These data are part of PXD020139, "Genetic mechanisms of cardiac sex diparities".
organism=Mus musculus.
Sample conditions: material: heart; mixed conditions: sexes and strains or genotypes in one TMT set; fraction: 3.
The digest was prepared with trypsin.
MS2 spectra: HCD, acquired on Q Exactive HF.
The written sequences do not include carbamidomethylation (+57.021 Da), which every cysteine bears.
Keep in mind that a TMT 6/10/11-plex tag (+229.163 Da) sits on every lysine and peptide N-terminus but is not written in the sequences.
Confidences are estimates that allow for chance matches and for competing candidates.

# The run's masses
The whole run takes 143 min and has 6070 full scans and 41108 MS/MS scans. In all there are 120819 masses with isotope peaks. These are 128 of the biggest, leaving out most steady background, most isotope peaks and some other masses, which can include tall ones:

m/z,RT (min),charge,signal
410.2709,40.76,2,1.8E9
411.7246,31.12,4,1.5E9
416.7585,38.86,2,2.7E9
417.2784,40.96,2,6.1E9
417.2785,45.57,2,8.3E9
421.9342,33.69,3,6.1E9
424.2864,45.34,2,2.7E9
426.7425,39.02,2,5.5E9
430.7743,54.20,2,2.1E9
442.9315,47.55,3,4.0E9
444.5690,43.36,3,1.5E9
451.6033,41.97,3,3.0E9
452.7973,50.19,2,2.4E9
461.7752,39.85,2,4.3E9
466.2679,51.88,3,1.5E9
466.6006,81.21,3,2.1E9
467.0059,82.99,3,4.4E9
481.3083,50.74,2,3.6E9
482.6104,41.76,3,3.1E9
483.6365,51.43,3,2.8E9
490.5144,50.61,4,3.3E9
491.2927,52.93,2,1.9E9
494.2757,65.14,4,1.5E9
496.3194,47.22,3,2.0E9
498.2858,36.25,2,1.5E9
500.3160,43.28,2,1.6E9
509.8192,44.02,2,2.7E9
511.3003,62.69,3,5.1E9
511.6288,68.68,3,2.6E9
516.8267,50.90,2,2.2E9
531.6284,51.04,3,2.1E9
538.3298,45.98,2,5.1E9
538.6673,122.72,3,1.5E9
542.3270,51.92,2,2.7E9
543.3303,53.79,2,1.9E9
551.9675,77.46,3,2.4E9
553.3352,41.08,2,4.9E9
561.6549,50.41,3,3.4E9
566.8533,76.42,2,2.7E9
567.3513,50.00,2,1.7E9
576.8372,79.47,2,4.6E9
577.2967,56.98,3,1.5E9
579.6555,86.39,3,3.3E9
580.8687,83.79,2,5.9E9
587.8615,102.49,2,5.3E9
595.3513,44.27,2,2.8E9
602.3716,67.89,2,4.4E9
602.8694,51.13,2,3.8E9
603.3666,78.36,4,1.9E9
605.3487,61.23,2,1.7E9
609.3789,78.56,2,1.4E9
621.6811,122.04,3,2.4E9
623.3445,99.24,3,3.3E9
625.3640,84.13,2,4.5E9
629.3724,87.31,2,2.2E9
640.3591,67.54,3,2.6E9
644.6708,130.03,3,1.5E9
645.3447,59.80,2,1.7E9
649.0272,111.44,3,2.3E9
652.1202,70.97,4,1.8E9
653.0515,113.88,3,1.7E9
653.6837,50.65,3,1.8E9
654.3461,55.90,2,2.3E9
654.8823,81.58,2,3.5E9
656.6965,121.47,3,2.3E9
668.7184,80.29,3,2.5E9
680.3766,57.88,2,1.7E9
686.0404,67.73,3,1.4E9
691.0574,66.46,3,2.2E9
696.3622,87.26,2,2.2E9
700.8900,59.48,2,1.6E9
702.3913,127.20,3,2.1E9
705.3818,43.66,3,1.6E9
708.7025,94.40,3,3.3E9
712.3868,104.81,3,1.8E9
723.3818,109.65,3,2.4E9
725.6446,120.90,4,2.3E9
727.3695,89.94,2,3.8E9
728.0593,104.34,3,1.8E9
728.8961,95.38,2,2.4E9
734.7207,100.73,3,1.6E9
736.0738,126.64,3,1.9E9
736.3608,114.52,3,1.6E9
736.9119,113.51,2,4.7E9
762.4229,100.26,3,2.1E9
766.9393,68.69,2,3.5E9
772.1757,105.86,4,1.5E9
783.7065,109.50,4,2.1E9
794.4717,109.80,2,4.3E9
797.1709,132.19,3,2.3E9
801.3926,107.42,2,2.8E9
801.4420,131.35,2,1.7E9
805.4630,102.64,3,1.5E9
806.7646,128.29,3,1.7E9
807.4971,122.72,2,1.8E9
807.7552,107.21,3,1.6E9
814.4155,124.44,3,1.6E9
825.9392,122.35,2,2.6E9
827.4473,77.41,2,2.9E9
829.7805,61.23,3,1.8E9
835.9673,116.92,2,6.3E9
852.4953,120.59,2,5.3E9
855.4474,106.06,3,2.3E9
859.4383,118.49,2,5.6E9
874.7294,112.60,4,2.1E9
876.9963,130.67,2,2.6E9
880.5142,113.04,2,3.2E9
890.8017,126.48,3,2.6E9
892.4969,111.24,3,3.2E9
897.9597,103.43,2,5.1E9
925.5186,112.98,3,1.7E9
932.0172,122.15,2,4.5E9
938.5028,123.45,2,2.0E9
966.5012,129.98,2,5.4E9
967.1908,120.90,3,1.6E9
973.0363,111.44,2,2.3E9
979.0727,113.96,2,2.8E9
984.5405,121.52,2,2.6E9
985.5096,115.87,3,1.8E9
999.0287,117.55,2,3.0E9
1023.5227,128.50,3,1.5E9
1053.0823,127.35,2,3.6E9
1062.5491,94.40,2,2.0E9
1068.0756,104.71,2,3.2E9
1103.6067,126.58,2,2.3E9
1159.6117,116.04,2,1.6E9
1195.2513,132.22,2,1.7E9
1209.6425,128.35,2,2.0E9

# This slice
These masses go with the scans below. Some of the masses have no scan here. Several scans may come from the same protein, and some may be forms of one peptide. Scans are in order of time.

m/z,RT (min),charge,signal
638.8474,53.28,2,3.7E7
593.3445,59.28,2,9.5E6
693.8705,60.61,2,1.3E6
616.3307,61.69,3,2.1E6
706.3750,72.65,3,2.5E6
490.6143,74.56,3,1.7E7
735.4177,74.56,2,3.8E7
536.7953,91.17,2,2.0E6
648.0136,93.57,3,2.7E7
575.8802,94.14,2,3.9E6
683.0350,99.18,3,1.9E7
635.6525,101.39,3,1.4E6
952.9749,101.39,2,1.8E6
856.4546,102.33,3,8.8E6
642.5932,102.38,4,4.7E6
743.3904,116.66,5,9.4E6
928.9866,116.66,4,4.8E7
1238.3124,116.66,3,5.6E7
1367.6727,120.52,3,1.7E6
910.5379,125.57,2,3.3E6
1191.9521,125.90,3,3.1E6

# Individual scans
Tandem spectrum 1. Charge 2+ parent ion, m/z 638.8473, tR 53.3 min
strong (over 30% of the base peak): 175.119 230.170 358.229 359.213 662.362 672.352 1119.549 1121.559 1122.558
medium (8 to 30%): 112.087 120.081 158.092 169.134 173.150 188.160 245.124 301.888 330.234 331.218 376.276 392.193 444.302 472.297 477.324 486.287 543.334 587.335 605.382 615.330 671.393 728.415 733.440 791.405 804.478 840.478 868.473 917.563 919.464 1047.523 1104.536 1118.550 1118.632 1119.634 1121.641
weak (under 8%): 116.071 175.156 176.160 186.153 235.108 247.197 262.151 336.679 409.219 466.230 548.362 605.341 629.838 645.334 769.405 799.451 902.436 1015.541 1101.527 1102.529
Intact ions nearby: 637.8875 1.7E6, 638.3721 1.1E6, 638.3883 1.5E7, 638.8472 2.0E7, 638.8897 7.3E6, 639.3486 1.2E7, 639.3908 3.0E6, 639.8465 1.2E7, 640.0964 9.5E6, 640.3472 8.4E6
Annotation: 175.119 y1 +R | 262.151 y2 +S | 409.219 y3 +F | 605.341 y5 +PV | 662.362 y6 +G | 791.405 y7 +E | 919.464 y8 +Q | 358.229 b1 +Q | 486.287 b2 +Q | 615.330 b3 +E | 672.352 b4 +G | 769.405 b5 +P | 868.473 b6 +V | 1015.541 b7 +F | 158.092 y1-NH3 | 245.124 y2-NH3 | 392.193 y3-NH3 | 645.334 y6-NH3 | 902.436 y8-NH3 | 330.234 a1 | 587.335 a3 | 840.478 a6 | 629.838 parent-H2O++ | 112.087 Imm-R-NH3 | 120.081 Imm-F | 230.170 tag ion
Suggested sequence: QQEGPVFSR - 0.99
Likely also present: ELAQGATK (2+, m/z 638.39): 376.276 y1 | 472.297 b2 | 477.324 y2 | 543.334 b3 | 548.362 y3 | 605.382 y4 | 671.393 b4 | 728.415 b5 | 733.440 y5 | 799.451 b6 | 804.478 y6 | 917.563 y7

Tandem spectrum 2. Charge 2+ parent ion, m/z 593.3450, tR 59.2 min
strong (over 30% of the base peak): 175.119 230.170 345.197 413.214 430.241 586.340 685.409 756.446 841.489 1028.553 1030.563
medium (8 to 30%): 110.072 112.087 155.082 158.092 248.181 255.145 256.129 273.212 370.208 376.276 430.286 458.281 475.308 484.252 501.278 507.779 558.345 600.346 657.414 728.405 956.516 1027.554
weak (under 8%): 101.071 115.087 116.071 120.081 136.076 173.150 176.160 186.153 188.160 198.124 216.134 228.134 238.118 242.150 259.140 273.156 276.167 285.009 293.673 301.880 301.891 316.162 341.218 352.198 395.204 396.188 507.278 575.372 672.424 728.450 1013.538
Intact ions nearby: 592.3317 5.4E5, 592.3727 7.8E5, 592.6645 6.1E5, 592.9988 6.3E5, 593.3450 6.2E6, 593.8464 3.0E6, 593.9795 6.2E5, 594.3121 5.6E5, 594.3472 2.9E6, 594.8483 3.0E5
Annotation: 175.119 y1 +R | 276.167 y2 +T | 430.241 y4 +PG | 501.278 y5 +A | 600.346 y6 +V | 728.405 y7 +Q | 841.489 y8 +L | 345.197 b1 +D | 458.281 b2 +L | 586.340 b3 +Q | 685.409 b4 +V | 756.446 b5 +A | 158.092 y1-NH3 | 259.140 y2-NH3 | 316.162 y3-NH3 | 413.214 y4-NH3 | 484.252 y5-NH3 | 430.286 a2 | 558.345 a3 | 657.414 a4 | 728.450 a5 | 155.082 int PG | 228.134 int QV | 238.118 int PGT-H2O | 242.150 int LQ | 256.129 int PGT | 341.218 int LQV | 101.071 Imm-Q | 112.087 Imm-R-NH3 | 230.170 tag ion
Suggested sequence: DLQVAPGTR - 0.99

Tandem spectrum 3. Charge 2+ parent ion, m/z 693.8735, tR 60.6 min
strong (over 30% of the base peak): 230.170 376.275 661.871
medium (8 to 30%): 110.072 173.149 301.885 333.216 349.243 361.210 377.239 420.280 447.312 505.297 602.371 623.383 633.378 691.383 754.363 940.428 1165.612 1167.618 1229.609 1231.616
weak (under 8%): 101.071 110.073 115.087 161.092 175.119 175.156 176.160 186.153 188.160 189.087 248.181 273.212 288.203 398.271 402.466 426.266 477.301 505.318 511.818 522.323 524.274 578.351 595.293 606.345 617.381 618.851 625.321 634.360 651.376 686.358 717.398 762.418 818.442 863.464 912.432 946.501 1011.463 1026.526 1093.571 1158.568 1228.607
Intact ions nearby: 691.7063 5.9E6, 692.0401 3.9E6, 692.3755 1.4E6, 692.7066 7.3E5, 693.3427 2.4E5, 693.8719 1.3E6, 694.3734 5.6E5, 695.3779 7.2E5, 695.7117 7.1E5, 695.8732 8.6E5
Annotation: 376.275 y1 +K | 447.312 y2 +A | 633.378 y4 +GE | 762.418 y5 +E | 863.464 y6 +T | 1026.526 y7 +Y | 361.210 b1 +M | 524.274 b2 +Y | 625.321 b3 +T | 754.363 b4 +E | 940.428 b6 +GE | 1011.463 b7 +A | 333.216 a1 | 912.432 a6 | 230.170 tag ion
Suggested sequence: MYTEGEAK - 0.99

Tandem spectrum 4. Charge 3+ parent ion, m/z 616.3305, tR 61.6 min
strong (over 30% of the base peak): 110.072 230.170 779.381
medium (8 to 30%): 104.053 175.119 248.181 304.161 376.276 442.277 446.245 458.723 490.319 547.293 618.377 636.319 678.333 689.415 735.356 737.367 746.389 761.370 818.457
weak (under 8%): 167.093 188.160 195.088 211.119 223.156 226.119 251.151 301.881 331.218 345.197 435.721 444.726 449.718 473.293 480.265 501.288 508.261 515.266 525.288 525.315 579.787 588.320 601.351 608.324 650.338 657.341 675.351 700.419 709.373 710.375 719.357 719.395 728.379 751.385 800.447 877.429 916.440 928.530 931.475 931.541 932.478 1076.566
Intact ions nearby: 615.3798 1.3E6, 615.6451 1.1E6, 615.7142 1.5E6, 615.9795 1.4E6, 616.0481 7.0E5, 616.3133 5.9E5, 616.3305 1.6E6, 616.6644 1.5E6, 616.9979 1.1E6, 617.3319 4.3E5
Annotation: 376.276 y1 +K | 490.319 y2 +N | 618.377 y3 +Q | 689.415 y4 +A | 818.457 y5 +E | 931.541 y6 +L | 331.218 b1 +T | 446.245 b2 +D | 547.293 b3 +T | 678.333 b4 +M | 779.381 b5 +T | 916.440 b6 +H | 458.723 b6++ | 515.266 b7++ +L | 579.787 b8++ +E | 473.293 y2-NH3 | 601.351 y3-NH3 | 800.447 y5-H2O | 761.370 b5-H2O | 449.718 b6-H2O++ | 650.338 a4 | 751.385 a5 | 223.156 int HL-CO | 251.151 int HL | 104.053 Imm-M | 110.072 Imm-H | 230.170 tag ion
Suggested sequence: TDTMTHLEAQNK - 0.99

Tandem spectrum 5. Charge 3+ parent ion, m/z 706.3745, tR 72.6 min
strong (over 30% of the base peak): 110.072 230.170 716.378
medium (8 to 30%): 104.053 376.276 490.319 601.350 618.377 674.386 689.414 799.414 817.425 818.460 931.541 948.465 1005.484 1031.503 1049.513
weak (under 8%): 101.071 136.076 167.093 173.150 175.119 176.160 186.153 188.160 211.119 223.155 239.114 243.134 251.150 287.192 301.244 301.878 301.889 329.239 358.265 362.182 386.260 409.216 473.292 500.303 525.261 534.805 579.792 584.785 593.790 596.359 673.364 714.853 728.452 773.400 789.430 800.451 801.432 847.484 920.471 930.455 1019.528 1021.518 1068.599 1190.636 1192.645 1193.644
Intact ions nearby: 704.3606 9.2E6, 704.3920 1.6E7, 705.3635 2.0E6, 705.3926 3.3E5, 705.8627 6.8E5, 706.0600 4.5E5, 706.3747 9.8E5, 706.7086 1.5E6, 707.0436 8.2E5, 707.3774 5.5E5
Against scan 4, the neutral mass is about 270.13 Da heavier. Recurring here: scan 4's y1, y2, y3, y4, y5 and y6. Shifted by that mass: that scan's b1 to 601.350 (b4 here), b2 to 716.378 (b5 here), b3 to 817.425 (b6 here), b4 to 948.465 (b7 here), b5 to 1049.513 (b8 here).
Annotation: 376.276 y1 +K | 490.319 y2 +N | 618.377 y3 +Q | 689.414 y4 +A | 818.460 y5 +E | 931.541 y6 +L | 1068.599 y7 +H | 534.805 y7++ | 287.192 b1 +G | 386.260 b2 +V | 500.303 b3 +N | 601.350 b4 +T | 716.378 b5 +D | 817.425 b6 +T | 948.465 b7 +M | 1049.513 b8 +T | 593.790 b9++ +H | 714.853 b11++ +LE | 473.292 y2-NH3 | 800.451 y5-H2O | 801.432 y5-NH3 | 799.414 b6-H2O | 930.455 b7-H2O | 1031.503 b8-H2O | 584.785 b9-H2O++ | 358.265 a2 | 789.430 a6 | 920.471 a7 | 1021.518 a8 | 211.119 int TH-CO | 223.155 int HL-CO | 239.114 int TH | 243.134 int LE | 251.150 int HL | 101.071 Imm-Q | 104.053 Imm-M | 110.072 Imm-H | 230.170 tag ion
Suggested sequence: GVNTDTMTHLEAQNK - 0.99

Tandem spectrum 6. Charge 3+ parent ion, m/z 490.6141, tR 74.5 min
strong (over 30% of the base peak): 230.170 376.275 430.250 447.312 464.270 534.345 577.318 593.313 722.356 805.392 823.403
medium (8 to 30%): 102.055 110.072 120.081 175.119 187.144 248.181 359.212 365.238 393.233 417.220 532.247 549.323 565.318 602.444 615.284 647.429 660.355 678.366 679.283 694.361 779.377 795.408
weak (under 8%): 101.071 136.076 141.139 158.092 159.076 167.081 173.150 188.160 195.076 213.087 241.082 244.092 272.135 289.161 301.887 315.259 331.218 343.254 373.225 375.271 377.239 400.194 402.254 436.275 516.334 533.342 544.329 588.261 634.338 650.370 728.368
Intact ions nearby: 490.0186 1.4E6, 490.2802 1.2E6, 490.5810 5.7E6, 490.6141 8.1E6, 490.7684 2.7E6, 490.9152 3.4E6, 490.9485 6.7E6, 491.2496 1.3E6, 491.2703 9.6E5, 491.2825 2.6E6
Annotation: 376.275 y1 +K | 447.312 y2 +A | 534.345 y3 +S | 647.429 y4 +L | 393.233 b1 +Y | 464.270 b2 +A | 593.313 b3 +E | 722.356 b4 +E | 823.403 b5 +T | 516.334 y3-H2O | 805.392 b5-H2O | 365.238 a1 | 436.275 a2 | 565.318 a3 | 694.361 a4 | 795.408 a5 | 159.076 int SA | 102.055 Imm-E | 136.076 Imm-Y | 230.170 tag ion
Suggested sequence: YAEETLSAK - 0.99
Likely also present: EAFTIM(ox)DQNR (3+, m/z 490.58): 175.119 y1 | 289.161 y2 | 417.220 y3 | 430.250 b2 | 532.247 y4 | 577.318 b3 | 678.366 b4 | 679.283 y5

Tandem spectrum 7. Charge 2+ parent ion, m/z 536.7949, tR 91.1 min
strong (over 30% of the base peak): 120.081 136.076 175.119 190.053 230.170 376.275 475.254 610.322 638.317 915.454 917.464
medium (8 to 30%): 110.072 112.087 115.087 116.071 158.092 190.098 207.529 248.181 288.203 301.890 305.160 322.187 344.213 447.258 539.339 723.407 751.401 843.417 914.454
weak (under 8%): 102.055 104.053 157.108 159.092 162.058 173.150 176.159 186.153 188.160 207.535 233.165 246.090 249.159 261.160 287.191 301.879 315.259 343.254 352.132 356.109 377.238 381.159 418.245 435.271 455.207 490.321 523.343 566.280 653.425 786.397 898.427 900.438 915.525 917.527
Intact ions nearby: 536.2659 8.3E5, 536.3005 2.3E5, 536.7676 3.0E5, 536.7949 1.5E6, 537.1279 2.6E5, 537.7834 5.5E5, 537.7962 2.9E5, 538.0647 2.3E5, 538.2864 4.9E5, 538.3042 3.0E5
Annotation: 175.119 y1 +R | 322.187 y2 +F | 435.271 y3 +I | 786.397 y6 +GMY | 287.191 b1 +G | 344.213 b2 +G | 475.254 b3 +M | 638.317 b4 +Y | 751.401 b5 +I | 157.108 y1-H2O | 158.092 y1-NH3 | 305.160 y2-NH3 | 418.245 y3-NH3 | 447.258 a3 | 610.322 a4 | 723.407 a5 | 233.165 int IF-CO | 261.160 int IF | 352.132 int GMY | 104.053 Imm-M | 112.087 Imm-R-NH3 | 120.081 Imm-F | 136.076 Imm-Y | 230.170 tag ion
Suggested sequence: GGMYIFR - 0.99

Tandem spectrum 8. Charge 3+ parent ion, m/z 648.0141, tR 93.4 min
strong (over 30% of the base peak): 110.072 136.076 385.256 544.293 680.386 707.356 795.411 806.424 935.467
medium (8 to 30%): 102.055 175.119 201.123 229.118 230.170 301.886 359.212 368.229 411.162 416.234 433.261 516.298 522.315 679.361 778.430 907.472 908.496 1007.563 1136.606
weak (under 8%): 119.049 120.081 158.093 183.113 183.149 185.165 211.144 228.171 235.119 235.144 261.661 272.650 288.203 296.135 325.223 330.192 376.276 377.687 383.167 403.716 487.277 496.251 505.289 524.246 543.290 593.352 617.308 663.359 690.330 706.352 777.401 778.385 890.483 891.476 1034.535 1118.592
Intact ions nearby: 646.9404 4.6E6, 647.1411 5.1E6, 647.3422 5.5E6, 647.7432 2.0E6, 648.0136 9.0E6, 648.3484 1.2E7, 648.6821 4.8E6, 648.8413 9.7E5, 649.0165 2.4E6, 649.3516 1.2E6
Annotation: 175.119 y1 +R | 288.203 y2 +L | 385.256 y3 +P | 522.315 y4 +H | 261.661 y4++ | 593.352 y5 +A | 680.386 y6 +S | 795.411 y7 +D | 908.496 y8 +L | 1007.563 y9 +V | 1136.606 y10 +E | 359.212 b1 +E | 416.234 b2 +G | 544.293 b3 +Q | 707.356 b4 +Y | 806.424 b5 +V | 935.467 b6 +E | 1034.535 b7 +V | 158.093 y1-NH3 | 368.229 y3-NH3 | 505.289 y4-NH3 | 663.359 y6-NH3 | 777.401 y7-H2O | 778.385 y7-NH3 | 890.483 y8-H2O | 891.476 y8-NH3 | 1118.592 y10-H2O | 690.330 b4-NH3 | 516.298 a3 | 679.361 a4 | 778.430 a5 | 907.472 a6 | 183.149 int PL-CO | 201.123 int VE-CO | 211.144 int PL | 229.118 int VE | 235.119 int HP | 296.135 int SAH | 411.162 int DSAH | 102.055 Imm-E | 110.072 Imm-H | 136.076 Imm-Y | 230.170 tag ion
Suggested sequence: EGQYVEVLDSAHPLR - 0.99

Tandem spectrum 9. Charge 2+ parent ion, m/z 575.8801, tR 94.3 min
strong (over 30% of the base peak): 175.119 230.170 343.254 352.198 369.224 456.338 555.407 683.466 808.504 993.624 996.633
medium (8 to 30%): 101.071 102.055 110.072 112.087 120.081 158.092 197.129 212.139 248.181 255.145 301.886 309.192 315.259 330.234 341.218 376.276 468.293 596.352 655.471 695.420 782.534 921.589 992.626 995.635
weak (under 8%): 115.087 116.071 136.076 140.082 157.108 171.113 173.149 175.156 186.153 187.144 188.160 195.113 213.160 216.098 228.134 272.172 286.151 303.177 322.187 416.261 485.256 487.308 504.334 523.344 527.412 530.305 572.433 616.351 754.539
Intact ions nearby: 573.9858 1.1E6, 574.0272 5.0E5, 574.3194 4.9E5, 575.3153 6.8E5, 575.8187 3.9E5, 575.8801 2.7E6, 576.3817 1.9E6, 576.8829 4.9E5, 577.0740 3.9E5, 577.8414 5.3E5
Annotation: 175.119 y1 +R | 272.172 y2 +P | 369.224 y3 +P | 468.293 y4 +V | 596.352 y5 +Q | 695.420 y6 +V | 808.504 y7 +L | 343.254 b1 +I | 456.338 b2 +L | 555.407 b3 +V | 683.466 b4 +Q | 782.534 b5 +V | 157.108 y1-H2O | 158.092 y1-NH3 | 255.145 y2-NH3 | 352.198 y3-NH3 | 315.259 a1 | 527.412 a3 | 655.471 a4 | 754.539 a5 | 195.113 int PP | 197.129 int VP | 213.160 int LV | 228.134 int VQ | 341.218 int LVQ | 101.071 Imm-Q | 112.087 Imm-R-NH3 | 230.170 tag ion
Suggested sequence: ILVQVPPR - 0.99

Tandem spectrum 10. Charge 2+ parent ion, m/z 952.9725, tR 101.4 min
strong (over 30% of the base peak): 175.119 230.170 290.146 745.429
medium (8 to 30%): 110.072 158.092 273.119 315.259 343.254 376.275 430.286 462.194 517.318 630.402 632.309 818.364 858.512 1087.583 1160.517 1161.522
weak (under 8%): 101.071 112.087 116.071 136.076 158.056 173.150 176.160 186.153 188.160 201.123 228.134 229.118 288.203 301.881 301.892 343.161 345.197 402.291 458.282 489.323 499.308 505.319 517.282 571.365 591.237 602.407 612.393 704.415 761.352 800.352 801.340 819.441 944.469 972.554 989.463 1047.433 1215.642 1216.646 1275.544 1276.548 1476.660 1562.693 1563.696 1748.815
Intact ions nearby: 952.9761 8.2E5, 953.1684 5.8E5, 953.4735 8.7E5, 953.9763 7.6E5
Annotation: 175.119 y1 +R | 290.146 y2 +D | 462.194 y4 +GD | 591.237 y5 +E | 818.364 y7 +QV | 1047.433 y9 +ND | 1160.517 y10 +L | 1275.544 y11 +D | 1562.693 y14 +SSI | 343.254 b1 +L | 430.286 b2 +S | 517.318 b3 +S | 630.402 b4 +I | 745.429 b5 +D | 858.512 b6 +L | 972.554 b7 +N | 1087.583 b8 +D | 1215.642 b9 +Q | 158.092 y1-NH3 | 273.119 y2-NH3 | 800.352 y7-H2O | 801.340 y7-NH3 | 499.308 b3-H2O | 612.393 b4-H2O | 315.259 a1 | 402.291 a2 | 489.323 a3 | 602.407 a4 | 201.123 int SI | 228.134 int LN | 229.118 int ID | 343.161 int DLN | 101.071 Imm-Q | 112.087 Imm-R-NH3 | 230.170 tag ion | 1161.522 y10 iso1 | 1216.646 b9 iso1 | 1276.548 y11 iso1 | 1563.696 y14 iso1
Suggested sequence: LSSIDLNDQVEGDDR - 0.99

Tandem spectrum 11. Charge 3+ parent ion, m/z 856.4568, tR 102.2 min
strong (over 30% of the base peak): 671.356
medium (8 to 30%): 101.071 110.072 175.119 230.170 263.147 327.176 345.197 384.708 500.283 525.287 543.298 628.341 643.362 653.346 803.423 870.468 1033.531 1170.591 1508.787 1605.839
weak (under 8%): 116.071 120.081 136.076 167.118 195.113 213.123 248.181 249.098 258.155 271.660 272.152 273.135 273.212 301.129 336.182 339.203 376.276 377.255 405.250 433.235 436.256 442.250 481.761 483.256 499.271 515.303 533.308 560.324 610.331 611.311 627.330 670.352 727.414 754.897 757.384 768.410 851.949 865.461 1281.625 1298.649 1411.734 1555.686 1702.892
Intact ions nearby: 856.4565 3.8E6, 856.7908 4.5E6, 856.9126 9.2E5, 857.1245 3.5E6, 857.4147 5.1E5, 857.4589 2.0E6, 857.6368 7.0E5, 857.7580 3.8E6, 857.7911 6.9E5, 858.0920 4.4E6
Annotation: 175.119 y1 +R | 500.283 y4 +PVE | 628.341 y5 +Q | 757.384 y6 +E | 870.468 y7 +L | 1033.531 y8 +Y | 1170.591 y9 +H | 1298.649 y10 +Q | 1411.734 y11 +L | 1508.787 y12 +P | 754.897 y12++ | 1605.839 y13 +P | 803.423 y13++ | 1702.892 y14 +P | 851.949 y14++ | 345.197 b1 +D | 442.250 b2 +P | 543.298 b3 +T | 671.356 b4 +Q | 768.410 b5 +P | 865.461 b6 +P | 483.256 y4-NH3 | 610.331 y5-H2O | 611.311 y5-NH3 | 1281.625 y10-NH3 | 525.287 b3-H2O | 653.346 b4-H2O | 515.303 a3 | 643.362 a4 | 167.118 int PP-CO | 195.113 int PP | 273.135 int HY-CO | 301.129 int HY | 339.203 int PLQ | 405.250 int PPPL | 436.256 int PPLQ | 533.308 int PPPLQ | 101.071 Imm-Q | 110.072 Imm-H | 136.076 Imm-Y | 230.170 tag ion
Suggested sequence: DPTQPPPPPLQHYLEQPVER - 0.99

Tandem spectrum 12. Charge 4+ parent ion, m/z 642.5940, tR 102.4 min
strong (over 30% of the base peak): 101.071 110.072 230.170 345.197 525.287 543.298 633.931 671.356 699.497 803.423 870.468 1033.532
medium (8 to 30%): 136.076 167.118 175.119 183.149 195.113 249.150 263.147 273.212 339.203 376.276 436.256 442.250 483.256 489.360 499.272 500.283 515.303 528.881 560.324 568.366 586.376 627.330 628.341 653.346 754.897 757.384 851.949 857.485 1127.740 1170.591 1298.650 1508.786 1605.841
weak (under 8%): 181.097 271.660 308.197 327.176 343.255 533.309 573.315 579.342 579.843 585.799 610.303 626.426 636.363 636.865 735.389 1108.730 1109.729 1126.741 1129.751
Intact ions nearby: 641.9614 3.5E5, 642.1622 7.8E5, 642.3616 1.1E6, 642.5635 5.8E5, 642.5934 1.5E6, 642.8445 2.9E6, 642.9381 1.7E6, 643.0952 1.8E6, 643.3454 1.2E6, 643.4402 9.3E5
Same neutral mass as scan 11, in a different charge state and at about the same time. Recurring here: that scan's y8, y9, y10, y12, y12++, y13, y13++ and y14++.
Annotation: 175.119 y1 +R | 500.283 y4 +PVE | 628.341 y5 +Q | 757.384 y6 +E | 870.468 y7 +L | 1033.532 y8 +Y | 1170.591 y9 +H | 585.799 y9++ | 1298.650 y10 +Q | 1508.786 y12 +PL | 754.897 y12++ | 1605.841 y13 +P | 803.423 y13++ | 851.949 y14++ +P | 345.197 b1 +D | 442.250 b2 +P | 543.298 b3 +T | 671.356 b4 +Q | 483.256 y4-NH3 | 525.287 b3-H2O | 653.346 b4-H2O | 515.303 a3 | 167.118 int PP-CO | 195.113 int PP | 308.197 int PPL | 339.203 int PLQ | 436.256 int PPLQ | 533.309 int PPPLQ | 573.315 int PPLQH | 101.071 Imm-Q | 110.072 Imm-H | 136.076 Imm-Y | 230.170 tag ion
Suggested sequence: DPTQPPPPPLQHYLEQPVER - 0.99

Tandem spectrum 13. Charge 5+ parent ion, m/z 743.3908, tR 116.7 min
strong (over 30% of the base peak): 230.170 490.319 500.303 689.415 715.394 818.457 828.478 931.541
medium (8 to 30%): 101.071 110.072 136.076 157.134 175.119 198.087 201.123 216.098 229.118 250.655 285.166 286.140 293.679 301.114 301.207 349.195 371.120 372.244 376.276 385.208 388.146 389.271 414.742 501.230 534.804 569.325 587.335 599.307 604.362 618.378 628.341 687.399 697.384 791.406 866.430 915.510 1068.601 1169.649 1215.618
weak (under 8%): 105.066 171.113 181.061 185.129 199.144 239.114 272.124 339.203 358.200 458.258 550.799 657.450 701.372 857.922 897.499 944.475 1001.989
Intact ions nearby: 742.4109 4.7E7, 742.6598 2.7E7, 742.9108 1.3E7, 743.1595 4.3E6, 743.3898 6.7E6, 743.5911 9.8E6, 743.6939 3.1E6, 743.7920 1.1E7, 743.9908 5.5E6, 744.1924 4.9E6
Relative to scan 5, this peptide measures about 1595.82 Da heavier. The peaks in common include that scan's y1, y2, y3, y4, y5, y6, y7 and y7++.
Annotation: 376.276 y1 +K | 490.319 y2 +N | 618.378 y3 +Q | 689.415 y4 +A | 818.457 y5 +E | 931.541 y6 +L | 1068.601 y7 +H | 534.804 y7++ | 1169.649 y8 +T | 701.372 y10++ +TM | 866.430 y13++ +NTD | 944.475 y15++ +GV | 1001.989 y16++ +D | 301.207 b1 +A | 372.244 b2 +A | 500.303 b3 +Q | 587.335 b4 +S | 715.394 b5 +Q | 828.478 b6 +L | 915.510 b7 +S | 1215.618 b10 +QGD | 857.922 y13-NH3++ | 569.325 b4-H2O | 697.384 b5-H2O | 897.499 b7-H2O | 687.399 a5 | 157.134 int AI-CO | 171.113 int VA | 185.129 int AI | 198.087 int QS-H2O | 199.144 int VV | 201.123 int LS | 216.098 int QS | 229.118 int DL | 239.114 int TH | 272.124 int DGV | 286.140 int GDL | 301.114 int QGD | 385.208 int GDLV | 388.146 int SQGD | 101.071 Imm-Q | 110.072 Imm-H | 230.170 tag ion
Suggested sequence: AAQSQLSQGDLVVAIDGVNTDTMTHLEAQNK - 0.99

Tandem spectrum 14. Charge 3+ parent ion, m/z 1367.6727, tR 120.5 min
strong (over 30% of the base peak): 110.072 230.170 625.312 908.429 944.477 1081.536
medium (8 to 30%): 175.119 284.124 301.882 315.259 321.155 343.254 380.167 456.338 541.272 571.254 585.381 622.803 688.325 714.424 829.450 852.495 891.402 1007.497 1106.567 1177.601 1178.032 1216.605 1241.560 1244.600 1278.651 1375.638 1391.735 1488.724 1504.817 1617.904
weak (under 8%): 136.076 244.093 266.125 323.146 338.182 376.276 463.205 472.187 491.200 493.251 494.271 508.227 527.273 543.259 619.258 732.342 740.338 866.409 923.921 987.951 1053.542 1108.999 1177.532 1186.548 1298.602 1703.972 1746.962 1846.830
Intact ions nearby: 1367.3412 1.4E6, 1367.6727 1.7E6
Annotation: 175.119 y1 +R | 338.182 y2 +Y | 494.271 y4 +GV | 625.312 y5 +M | 740.338 y6 +D | 908.429 y8 +PA | 1007.497 y9 +V | 1106.567 y10 +V | 1177.601 y11 +A | 1278.651 y12 +T | 1391.735 y13 +I | 1504.817 y14 +I | 1617.904 y15 +L | 343.254 b1 +L | 456.338 b2 +L | 585.381 b3 +E | 714.424 b4 +E | 829.450 b5 +D | 944.477 b6 +D | 1081.536 b7 +H | 541.272 b7++ | 1244.600 b8 +Y | 622.803 b8++ | 1375.638 b9 +M | 688.325 b9++ | 1488.724 b10 +I | 866.409 b12++ +NE | 1846.830 b13 +D | 923.921 b13++ | 987.951 b14++ +Q | 1108.999 b17++ +QGG | 1177.532 b18++ +H | 1298.602 b20++ +Q(deam)L | 321.155 y2-NH3 | 891.402 y8-NH3 | 315.259 a1 | 1053.542 a7 | 1216.605 a8 | 244.093 int NE | 284.124 int PAD | 380.167 int QGGH | 472.187 int PADMG | 571.254 int PADMGV | 110.072 Imm-H | 136.076 Imm-Y | 230.170 tag ion | 1178.032 b18++ iso1
Suggested sequence: LLEEDDHYMINEDQQGGHQ(deam)LIITAVVPADMGVYR selected as M+1 - 0.75; LLEEDDHYMINEDQQGGHQLIITAVVPADMGVYR selected as M+2 - 0.15
The extra dalton could be deamidation or an isotope peak.

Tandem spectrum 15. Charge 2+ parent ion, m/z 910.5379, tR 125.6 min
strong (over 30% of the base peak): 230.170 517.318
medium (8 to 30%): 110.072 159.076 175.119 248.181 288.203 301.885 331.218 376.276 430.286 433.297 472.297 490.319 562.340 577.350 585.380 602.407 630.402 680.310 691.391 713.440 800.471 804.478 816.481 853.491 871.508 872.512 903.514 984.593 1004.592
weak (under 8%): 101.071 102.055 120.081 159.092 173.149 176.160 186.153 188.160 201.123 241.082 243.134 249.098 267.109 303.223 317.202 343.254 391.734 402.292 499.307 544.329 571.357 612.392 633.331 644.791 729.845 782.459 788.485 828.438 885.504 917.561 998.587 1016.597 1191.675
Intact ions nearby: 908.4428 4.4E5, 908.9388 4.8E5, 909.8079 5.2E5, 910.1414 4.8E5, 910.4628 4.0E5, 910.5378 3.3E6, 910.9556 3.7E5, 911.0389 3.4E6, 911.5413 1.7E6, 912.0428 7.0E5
Annotation: 376.276 y1 +K | 490.319 y2 +N | 577.350 y3 +S | 691.391 y4 +N | 804.478 y5 +I | 917.561 y6 +L | 1004.592 y7 +S | 331.218 b1 +T | 430.286 b2 +V | 517.318 b3 +S | 630.402 b4 +L | 816.481 b5 +W | 903.514 b6 +S | 1016.597 b7 +L | 499.307 b3-H2O | 612.392 b4-H2O | 885.504 b6-H2O | 998.587 b7-H2O | 303.223 a1 | 402.292 a2 | 602.407 a4 | 788.485 a5 | 159.092 Imm-W | 230.170 tag ion
Suggested sequence: TVSLWSLINSNK - 0.99

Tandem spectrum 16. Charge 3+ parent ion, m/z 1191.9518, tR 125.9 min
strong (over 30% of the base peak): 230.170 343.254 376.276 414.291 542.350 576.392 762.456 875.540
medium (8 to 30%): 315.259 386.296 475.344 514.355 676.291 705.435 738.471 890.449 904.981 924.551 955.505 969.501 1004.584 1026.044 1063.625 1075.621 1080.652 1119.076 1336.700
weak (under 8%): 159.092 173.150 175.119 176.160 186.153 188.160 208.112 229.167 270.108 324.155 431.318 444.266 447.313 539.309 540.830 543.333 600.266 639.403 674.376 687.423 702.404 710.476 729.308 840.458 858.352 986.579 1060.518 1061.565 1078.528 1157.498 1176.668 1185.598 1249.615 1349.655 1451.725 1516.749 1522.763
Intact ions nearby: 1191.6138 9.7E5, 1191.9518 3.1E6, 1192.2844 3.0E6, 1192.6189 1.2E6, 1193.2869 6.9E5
Annotation: 376.276 y1 +K | 475.344 y2 +V | 576.392 y3 +T | 705.435 y4 +E | 762.456 y5 +G | 875.540 y6 +L | 1004.584 y7 +E | 1075.621 y8 +A | 1176.668 y9 +T | 1336.700 y10 +C | 1451.725 y11 +D | 1522.763 y12 +A | 343.254 b1 +L | 414.291 b2 +A | 542.350 b3 +Q | 639.403 b4 +P | 738.471 b5 +V | 924.551 b6 +W | 1080.652 b7 +R | 540.830 b7++ | 702.404 b10++ +PPE | 840.458 b12++ +FE | 904.981 b13++ +E | 969.501 b14++ +E | 1026.044 b15++ +L | 1061.565 b16++ +A | 1119.076 b17++ +D | 1249.615 b19++ +CT | 1349.655 b21++ +AE | 687.423 y4-H2O | 986.579 y7-H2O | 1063.625 b7-NH3 | 315.259 a1 | 386.296 a2 | 514.355 a3 | 710.476 a5 | 324.155 int PPE | 539.309 int PVWR | 600.266 int PPEFE | 729.308 int PPEFEE | 159.092 Imm-W | 230.170 tag ion
Suggested sequence: LAQPVWRPPEFEEELADCTAELGETVK selected as M+1 - 0.99

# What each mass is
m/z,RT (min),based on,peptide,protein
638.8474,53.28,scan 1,QQEGPVFSR,Obscn
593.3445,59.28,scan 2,DLQVAPGTR,Obscn
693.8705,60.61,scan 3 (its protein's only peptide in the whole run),MYTEGEAK,Acyp2 (rests on one peptide)
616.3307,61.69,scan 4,TDTMTHLEAQNK,Ldb3
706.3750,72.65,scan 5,GVNTDTMTHLEAQNK,Ldb3
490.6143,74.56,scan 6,YAEETLSAK,Obscn
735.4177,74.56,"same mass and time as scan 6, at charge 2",YAEETLSAK,Obscn
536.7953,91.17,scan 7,GGMYIFR,Obscn
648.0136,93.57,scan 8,EGQYVEVLDSAHPLR,Obscn
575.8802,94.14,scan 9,ILVQVPPR,Obscn
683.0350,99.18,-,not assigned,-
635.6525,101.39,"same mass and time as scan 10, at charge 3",LSSIDLNDQVEGDDR,Obscn
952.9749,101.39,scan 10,LSSIDLNDQVEGDDR,Obscn
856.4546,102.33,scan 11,DPTQPPPPPLQHYLEQPVER,Obscn
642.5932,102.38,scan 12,DPTQPPPPPLQHYLEQPVER,Obscn
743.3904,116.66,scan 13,AAQSQLSQGDLVVAIDGVNTDTMTHLEAQNK,Ldb3
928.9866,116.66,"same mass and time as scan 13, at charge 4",AAQSQLSQGDLVVAIDGVNTDTMTHLEAQNK,Ldb3
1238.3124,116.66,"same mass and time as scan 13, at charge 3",AAQSQLSQGDLVVAIDGVNTDTMTHLEAQNK,Ldb3
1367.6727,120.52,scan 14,LLEEDDHYMINEDQQGGHQ(deam)LIITAVVPADMGVYR selected as M+1 (uncertain),Obscn
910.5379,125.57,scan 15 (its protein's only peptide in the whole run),TVSLWSLINSNK,Mtm1 (rests on one peptide)
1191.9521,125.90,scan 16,LAQPVWRPPEFEEELADCTAELGETVK selected as M+1,Obscn

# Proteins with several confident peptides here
- Scans 1, 2, 6, 7, 8, 9, 10, 11, 12, 14 and 16: 10 peptides of Obscurin (Obscn, A2AAJ9). These scans cover residues 5843-5851, 6116-6149, 6217-6225, 6574-6588, 6756-6784, 6902-6916, 6955-6981, 7051-7058 and 8536-8542 of its 8886 residues.
- Scans 4, 5 and 13: 3 peptides of LIM domain-binding protein 3 (Ldb3, Q9JKS4). These scans cover residues 38-68 of its 723 residues.